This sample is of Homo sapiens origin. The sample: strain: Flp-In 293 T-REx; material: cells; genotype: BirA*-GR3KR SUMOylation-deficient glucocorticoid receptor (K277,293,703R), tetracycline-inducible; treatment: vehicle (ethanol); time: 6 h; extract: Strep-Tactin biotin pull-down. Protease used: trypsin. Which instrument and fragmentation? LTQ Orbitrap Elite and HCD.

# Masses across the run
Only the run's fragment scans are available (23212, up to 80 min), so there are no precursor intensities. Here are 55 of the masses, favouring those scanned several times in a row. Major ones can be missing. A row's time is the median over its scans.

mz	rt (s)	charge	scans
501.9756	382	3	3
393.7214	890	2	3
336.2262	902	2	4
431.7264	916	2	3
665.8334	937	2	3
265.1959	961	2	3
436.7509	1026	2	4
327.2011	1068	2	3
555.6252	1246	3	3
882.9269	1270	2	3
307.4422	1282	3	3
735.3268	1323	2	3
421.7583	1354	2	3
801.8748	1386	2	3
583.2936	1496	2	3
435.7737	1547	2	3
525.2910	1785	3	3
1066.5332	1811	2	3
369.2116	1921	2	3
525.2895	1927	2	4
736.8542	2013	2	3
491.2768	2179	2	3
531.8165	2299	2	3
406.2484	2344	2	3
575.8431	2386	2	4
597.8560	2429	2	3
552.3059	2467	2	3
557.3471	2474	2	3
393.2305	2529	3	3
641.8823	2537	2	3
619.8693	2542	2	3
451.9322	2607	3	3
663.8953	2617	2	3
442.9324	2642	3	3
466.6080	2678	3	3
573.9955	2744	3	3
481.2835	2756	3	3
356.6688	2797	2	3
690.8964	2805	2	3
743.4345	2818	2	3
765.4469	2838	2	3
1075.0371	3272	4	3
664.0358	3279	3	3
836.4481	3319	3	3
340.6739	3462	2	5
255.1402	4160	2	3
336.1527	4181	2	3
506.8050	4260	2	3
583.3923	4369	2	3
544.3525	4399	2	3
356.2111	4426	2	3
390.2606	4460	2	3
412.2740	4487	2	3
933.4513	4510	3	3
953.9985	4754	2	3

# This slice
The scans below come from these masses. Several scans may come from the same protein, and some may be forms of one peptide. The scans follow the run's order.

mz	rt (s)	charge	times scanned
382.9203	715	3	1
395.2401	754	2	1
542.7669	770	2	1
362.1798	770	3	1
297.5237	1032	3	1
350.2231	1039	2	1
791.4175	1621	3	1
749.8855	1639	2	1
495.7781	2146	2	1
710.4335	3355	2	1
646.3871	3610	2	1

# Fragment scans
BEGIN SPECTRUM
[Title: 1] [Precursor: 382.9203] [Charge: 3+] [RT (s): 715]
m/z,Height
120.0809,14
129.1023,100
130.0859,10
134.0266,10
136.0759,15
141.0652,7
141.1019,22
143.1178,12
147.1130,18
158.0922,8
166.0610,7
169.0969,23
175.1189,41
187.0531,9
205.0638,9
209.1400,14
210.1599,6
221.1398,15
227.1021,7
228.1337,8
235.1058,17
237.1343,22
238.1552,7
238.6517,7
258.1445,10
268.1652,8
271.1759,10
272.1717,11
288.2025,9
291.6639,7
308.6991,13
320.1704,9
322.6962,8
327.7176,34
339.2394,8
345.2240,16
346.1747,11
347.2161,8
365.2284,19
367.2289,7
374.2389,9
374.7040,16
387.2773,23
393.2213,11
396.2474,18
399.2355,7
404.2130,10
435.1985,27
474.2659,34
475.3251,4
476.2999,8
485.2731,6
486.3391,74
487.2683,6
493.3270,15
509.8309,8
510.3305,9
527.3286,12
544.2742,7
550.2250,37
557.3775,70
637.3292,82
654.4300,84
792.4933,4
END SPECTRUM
Proposed sequence: KKVHPAVVIR
Est. probability: 0.99
Close rivals: n/a
Source protein: Large ribosomal subunit protein uL14 (RPL23, P62829)
Annotated peaks: b2^2 (129.10); y6 (654.43); y4 (486.34); y5 (557.38); y1 (175.12); y6^2 (327.72); y3 (387.28); int PA (169.10); int VH (237.13); int PA-CO (141.10); int KVH (365.23); y7^2 (396.25); b4 (493.33); int VH-CO (209.14); y2-NH3 (271.18); y9^2+i (510.33); y2 (288.20); b6-NH3^2 (322.70); y9^2 (509.83); b4-NH3 (476.30); y1-NH3 (158.09); b3-NH3 (339.24); int PAV (268.17); b4-NH3^2 (238.65)

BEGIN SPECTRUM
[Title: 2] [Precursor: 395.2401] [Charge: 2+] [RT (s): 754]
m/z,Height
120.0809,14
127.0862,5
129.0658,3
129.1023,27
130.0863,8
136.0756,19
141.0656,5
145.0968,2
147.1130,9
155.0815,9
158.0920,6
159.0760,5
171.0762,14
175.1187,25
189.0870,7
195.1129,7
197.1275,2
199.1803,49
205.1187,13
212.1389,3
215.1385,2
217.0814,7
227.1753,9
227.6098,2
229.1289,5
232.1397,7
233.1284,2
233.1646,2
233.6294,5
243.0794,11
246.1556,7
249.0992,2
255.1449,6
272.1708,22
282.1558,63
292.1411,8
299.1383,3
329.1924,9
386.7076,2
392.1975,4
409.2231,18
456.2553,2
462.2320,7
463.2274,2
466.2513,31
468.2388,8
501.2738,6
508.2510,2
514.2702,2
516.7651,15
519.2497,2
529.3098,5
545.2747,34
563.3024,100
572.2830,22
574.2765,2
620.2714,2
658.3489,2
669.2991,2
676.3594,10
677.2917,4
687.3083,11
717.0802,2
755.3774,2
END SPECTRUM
Proposed sequence: LLPGHPR
Est. probability: 0.95
Close rivals: n/a
Source protein: Structural maintenance of chromosomes flexible hinge domain-containing protein 1 (SMCHD1, A6NHR9)
Annotated peaks: y5 (563.30); y5^2 (282.16); a2 (199.18); y4 (466.25); y1 (175.12); y2 (272.17); b2 (227.18); int PG (155.08); int PGH (292.14); y2-NH3 (255.14); y1-NH3 (158.09); int PG-CO (127.09); y4^2 (233.63)

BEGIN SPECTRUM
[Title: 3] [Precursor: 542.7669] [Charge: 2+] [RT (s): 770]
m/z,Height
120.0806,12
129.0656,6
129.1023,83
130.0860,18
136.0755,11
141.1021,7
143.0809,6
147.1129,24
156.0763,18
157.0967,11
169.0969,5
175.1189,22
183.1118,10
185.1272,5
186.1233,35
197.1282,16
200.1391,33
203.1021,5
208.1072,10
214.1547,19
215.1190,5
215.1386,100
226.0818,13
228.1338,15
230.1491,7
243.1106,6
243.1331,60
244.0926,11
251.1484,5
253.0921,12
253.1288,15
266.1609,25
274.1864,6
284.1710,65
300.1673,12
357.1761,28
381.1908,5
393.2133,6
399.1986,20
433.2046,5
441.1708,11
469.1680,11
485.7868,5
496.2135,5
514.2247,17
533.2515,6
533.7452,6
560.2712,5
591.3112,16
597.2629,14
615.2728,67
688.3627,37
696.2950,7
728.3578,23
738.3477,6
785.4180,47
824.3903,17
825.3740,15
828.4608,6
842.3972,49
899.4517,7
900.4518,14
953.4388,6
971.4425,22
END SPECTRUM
Proposed sequence: LENITDDHK
Est. probability: 0.99
Close rivals: n/a
Source protein: Interferon-induced protein with tetratricopeptide repeats 5 (IFIT5, Q13325)
Annotated peaks: a2 (215.14); y1-H2O (129.10); y5 (615.27); y2 (284.17); b2 (243.13); y7 (842.40); int NI-CO (200.14); b3 (357.18); y2-H2O (266.16); y1 (147.11); y6 (728.36); y8 (971.44); y3 (399.20); y1-NH3 (130.09); y4 (514.22); y7-H2O (824.39); y7-NH3 (825.37); int NI (228.13); y5-H2O (597.26); int EN-H2O (226.08); int DH (253.09); int EN (244.09); int TDDH (469.17); y8-H2O (953.44); y3-H2O (381.19); y4-H2O (496.21)

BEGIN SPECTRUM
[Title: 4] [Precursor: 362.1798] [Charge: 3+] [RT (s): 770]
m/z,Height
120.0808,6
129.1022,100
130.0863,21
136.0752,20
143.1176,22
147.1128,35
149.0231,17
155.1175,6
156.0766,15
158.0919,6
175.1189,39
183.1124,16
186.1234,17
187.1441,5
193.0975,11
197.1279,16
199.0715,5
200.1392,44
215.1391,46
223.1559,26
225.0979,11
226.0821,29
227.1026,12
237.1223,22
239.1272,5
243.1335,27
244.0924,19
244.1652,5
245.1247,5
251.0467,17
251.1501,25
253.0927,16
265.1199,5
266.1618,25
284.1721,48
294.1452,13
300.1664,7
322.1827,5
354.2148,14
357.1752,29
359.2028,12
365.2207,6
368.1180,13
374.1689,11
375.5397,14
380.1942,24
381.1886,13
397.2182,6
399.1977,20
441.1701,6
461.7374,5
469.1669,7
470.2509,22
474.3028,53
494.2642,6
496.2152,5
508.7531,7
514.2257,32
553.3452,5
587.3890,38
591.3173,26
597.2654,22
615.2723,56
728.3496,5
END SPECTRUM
Same neutral mass as scan 3, at another charge and at about the same time. The peaks in common include scan 3's b2, b3, y1, y2, y3, y4, y5 and y6.
Proposed sequence: LENITDDHK
Est. probability: 0.99
Close rivals: n/a
Source protein: Interferon-induced protein with tetratricopeptide repeats 5 (IFIT5, Q13325)
Annotated peaks: y1-H2O (129.10); y5 (615.27); y2 (284.17); a2 (215.14); y1 (147.11); y4 (514.23); b3 (357.18); b2 (243.13); y2-H2O (266.16); y5-H2O (597.27); y1-NH3 (130.09); y3 (399.20); y3-H2O (381.19); int DDH (368.12); int TDDH (469.17); y6 (728.35); y4-H2O (496.22)

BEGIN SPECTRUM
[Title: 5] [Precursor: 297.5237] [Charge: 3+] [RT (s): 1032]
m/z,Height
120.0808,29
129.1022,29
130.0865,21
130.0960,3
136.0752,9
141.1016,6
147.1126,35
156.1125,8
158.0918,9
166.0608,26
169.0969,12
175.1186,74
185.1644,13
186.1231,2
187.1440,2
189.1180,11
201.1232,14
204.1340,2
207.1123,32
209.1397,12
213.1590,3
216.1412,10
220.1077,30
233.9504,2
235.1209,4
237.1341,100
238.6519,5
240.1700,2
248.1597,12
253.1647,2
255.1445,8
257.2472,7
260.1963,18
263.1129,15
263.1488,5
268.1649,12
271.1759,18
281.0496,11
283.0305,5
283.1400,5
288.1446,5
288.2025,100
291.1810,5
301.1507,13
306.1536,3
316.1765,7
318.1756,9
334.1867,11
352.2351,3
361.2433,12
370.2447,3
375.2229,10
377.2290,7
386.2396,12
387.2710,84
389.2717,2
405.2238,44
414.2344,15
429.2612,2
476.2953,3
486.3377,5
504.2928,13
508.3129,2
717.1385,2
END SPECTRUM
Against scan 1, the neutral mass is about 256.19 Da lighter. Recurring here: that scan's y1, y2, y3 and y4. Shifted by that mass: that scan's b4 to 237.13 (b2 here).
Proposed sequence: VHPAVVIR
Est. probability: 0.99
Close rivals: n/a
Source protein: Large ribosomal subunit protein uL14 (RPL23, P62829)
Annotated peaks: b2 (237.13); y2 (288.20); y3 (387.27); y1 (175.12); b4 (405.22); y2-NH3 (271.18); b5 (504.29); int VI-CO (185.16); int PAV (268.16); int PA (169.10); a2 (209.14); b3 (334.19); y1-NH3 (158.09); b3-H2O (316.18); a4 (377.23); int PA-CO (141.10); y4 (486.34); int HPA (306.15); int VI (213.16); y3-NH3 (370.24); a5 (476.30)

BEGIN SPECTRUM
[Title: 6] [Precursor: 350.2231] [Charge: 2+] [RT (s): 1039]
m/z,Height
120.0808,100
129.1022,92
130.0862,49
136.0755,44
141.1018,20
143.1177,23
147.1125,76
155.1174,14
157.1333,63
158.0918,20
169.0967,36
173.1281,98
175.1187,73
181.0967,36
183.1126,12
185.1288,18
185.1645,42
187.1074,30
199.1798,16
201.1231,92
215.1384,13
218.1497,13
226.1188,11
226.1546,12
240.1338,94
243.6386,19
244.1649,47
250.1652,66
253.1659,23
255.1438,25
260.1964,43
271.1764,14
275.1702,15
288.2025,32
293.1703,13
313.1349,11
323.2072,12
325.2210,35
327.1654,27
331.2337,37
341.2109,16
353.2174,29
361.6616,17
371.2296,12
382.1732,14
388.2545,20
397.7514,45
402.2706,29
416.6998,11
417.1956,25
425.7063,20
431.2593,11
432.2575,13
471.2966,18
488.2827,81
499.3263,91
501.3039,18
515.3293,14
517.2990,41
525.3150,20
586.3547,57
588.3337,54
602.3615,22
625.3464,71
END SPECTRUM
Proposed sequence: ISPAALK
Est. probability: 0.99
Close rivals: n/a
Source protein: Pyrroline-5-carboxylate reductase 2 (PYCR2, Q96C36)
Annotated peaks: a2 (173.13); int PAA (240.13); y1-H2O (129.10); b2 (201.12); y5 (499.33); y1 (147.11); y5^2 (250.17); y6 (586.35); y1-NH3 (130.09); y2 (260.20); y3 (331.23); y4 (402.27); int PAAL (353.22); int SPAA (327.17); b2-H2O (183.11)

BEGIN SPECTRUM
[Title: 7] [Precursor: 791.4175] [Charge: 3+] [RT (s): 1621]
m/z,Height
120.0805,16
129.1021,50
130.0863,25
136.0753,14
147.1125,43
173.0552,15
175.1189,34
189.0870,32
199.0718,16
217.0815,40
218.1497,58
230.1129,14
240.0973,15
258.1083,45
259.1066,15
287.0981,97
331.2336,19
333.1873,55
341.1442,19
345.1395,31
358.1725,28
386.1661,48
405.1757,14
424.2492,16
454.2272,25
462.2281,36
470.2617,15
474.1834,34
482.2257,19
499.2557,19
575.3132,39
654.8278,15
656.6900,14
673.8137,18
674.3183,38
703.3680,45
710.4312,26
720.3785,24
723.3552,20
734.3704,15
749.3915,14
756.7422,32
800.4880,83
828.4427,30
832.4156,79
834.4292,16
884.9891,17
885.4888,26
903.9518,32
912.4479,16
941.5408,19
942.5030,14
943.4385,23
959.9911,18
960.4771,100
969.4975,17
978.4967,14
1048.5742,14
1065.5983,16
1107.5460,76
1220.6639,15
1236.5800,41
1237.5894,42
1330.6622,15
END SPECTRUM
Proposed sequence: no peptide assigned

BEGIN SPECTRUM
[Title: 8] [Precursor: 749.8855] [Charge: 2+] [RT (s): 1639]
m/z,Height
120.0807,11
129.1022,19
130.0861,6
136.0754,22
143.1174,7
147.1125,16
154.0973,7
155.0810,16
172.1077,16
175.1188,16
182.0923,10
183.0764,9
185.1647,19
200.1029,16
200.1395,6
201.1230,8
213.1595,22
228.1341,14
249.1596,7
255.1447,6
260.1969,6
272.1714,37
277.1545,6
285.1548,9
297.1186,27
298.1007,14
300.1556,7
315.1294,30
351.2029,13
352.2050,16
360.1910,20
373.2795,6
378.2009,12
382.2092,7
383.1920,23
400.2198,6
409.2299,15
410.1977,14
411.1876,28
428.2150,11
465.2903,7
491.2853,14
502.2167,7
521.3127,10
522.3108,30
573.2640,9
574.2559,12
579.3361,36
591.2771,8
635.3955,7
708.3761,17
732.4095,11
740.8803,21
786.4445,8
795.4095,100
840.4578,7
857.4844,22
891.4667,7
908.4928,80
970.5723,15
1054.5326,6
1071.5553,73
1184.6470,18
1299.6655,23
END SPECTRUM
Proposed sequence: QADLYISEGLHPR
Est. probability: 0.99
Close rivals: n/a
Source protein: T-complex protein 1 subunit zeta (CCT6A, P40227) (or a close relative)
Annotated peaks: y7 (795.41); y8 (908.49); y9 (1071.56); y2 (272.17); y5 (579.34); y4 (522.31); b3 (315.13); b4-NH3 (411.19); b3-H2O (297.12); y11 (1299.67); immonium Y (136.08); precursor-H2O^2 (740.88); y10 (1184.65); y6 (708.38); y1 (175.12); a2 (172.11); b2 (200.10); y3 (409.23); b3-NH3 (298.10); b5-NH3 (574.26); b4 (428.22); b2-H2O (182.09); b5-H2O (573.26); b2-NH3 (183.08); b5 (591.28); int IS (201.12); int ADL (300.16); y8-NH3 (891.47); int LY-CO (249.16); y9-NH3 (1054.53); int LY (277.15); y2-NH3 (255.14); a4 (400.22)

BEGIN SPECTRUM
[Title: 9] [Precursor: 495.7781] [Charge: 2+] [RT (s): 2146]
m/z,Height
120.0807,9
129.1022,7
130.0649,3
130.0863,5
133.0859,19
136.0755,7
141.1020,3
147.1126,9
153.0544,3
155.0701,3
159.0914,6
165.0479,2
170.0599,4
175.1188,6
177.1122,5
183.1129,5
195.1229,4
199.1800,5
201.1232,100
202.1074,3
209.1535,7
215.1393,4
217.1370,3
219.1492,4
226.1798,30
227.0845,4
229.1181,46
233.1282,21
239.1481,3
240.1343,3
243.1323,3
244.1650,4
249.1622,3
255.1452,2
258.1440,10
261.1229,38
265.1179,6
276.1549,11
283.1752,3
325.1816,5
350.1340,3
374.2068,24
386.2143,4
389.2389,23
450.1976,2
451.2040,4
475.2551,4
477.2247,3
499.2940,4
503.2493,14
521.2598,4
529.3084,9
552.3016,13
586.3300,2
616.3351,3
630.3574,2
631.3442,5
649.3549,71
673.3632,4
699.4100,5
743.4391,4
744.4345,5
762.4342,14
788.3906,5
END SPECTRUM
Proposed sequence: DLIPYLEK
Est. probability: 0.99
Close rivals: n/a
Source protein: U5 small nuclear ribonucleoprotein 200 kDa helicase (SNRNP200, O75643)
Annotated peaks: a2 (201.12); y5 (649.35); b2 (229.12); int PY (261.12); int IPY (374.21); y3 (389.24); int PY-CO (233.13); int PYLE (503.25); y6 (762.43); y4 (552.30); y2 (276.15); y2-H2O (258.14); y1 (147.11); immonium Y (136.08); y1-H2O (129.10); y5^2 (325.18); y6-H2O (744.43); y1-NH3 (130.09); y5-H2O (631.34); int LE-CO (215.14); int LE (243.13)

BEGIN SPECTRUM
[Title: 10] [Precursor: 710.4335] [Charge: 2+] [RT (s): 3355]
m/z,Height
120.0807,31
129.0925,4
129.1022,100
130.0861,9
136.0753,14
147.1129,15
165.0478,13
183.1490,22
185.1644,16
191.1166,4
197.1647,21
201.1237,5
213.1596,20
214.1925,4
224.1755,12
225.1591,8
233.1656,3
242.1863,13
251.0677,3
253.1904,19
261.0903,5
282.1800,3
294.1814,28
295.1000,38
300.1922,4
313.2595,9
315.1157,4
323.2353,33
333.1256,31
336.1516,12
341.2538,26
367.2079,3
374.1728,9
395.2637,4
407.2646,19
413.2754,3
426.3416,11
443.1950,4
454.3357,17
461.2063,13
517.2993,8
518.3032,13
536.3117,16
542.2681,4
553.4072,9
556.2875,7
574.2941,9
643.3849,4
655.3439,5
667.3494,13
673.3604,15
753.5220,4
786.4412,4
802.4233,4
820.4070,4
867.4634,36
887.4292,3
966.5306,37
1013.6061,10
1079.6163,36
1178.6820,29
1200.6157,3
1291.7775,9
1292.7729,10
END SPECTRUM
Proposed sequence: KLVIVSLMELFK
Est. probability: 0.99
Close rivals: n/a
Source protein: Nucleolar complex protein 3 homolog (NOC3L, Q8WTT2)
Annotated peaks: y1-H2O (129.10); y8 (966.53); y9 (1079.62); y7 (867.46); immonium F (120.08); y10 (1178.68); y2 (294.18); b3 (341.25); int LV (213.16); y3 (407.26); b4 (454.34); y4 (536.31); int LV-CO (185.16); y1 (147.11); b2 (242.19); y5 (667.35); int SLME (461.21); b2-H2O (224.18); a4 (426.34); y11+i (1292.77); b9 (1013.61); int LME (374.17); b5 (553.41); y11 (1291.78); a3 (313.26); y1-NH3 (130.09); b2-NH3 (225.16); int ME (261.09); int SL (201.12); a2 (214.19); b7 (753.52); int IVS (300.19); int IVSL (413.28); int IVS-H2O (282.18)

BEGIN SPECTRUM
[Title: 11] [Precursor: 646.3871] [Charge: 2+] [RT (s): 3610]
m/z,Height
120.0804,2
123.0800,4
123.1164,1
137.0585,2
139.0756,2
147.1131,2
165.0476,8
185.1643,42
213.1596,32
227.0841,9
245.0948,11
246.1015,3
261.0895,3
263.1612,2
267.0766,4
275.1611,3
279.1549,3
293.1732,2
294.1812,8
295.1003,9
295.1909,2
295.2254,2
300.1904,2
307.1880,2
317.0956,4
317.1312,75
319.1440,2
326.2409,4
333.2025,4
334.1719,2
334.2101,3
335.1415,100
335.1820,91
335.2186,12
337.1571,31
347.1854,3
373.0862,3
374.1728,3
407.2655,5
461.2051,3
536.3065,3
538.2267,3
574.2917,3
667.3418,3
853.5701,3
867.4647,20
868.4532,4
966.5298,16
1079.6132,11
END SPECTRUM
Compared with scan 10, this peptide measures about 128.09 Da lighter. Recurring here: scan 10's y1, y2, y3, y4, y5, y7, y8 and y9. Moved by the same mass: that scan's b3 to 213.16 (b2 here), b4 to 326.24 (b3 here).
Proposed sequence: LVIVSLMELFK
Est. probability: 0.99
Close rivals: n/a
Source protein: Nucleolar complex protein 3 homolog (NOC3L, Q8WTT2)
Annotated peaks: a2 (185.16); b2 (213.16); y7 (867.46); y8 (966.53); y9 (1079.61); y2 (294.18); y3 (407.27); b3 (326.24); int LME (374.17); y5 (667.34); int SLME (461.21); y4 (536.31); y5^2 (334.17); int IVS (300.19); immonium F (120.08); y1 (147.11)

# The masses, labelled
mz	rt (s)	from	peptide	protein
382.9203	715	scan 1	KKVHPAVVIR	RPL23
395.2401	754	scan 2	LLPGHPR	SMCHD1
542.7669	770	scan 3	LENITDDHK	IFIT5
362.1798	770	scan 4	LENITDDHK	IFIT5
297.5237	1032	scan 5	VHPAVVIR	RPL23
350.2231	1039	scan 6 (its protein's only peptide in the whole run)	ISPAALK	PYCR2 (rests on one peptide)
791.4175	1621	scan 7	unlabelled	-
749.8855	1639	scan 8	QADLYISEGLHPR	CCT6A (or a close relative)
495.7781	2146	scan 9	DLIPYLEK	SNRNP200
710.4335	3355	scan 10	KLVIVSLMELFK	NOC3L
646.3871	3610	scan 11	LVIVSLMELFK	NOC3L

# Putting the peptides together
- Scans 1 and 5: 2 peptides of Large ribosomal subunit protein uL14 (RPL23, P62829). These scans cover residues 74-83 of its 140 residues.
- Scans 10 and 11: 2 peptides of Nucleolar complex protein 3 homolog (NOC3L, Q8WTT2). These scans cover residues 256-267 of its 800 residues.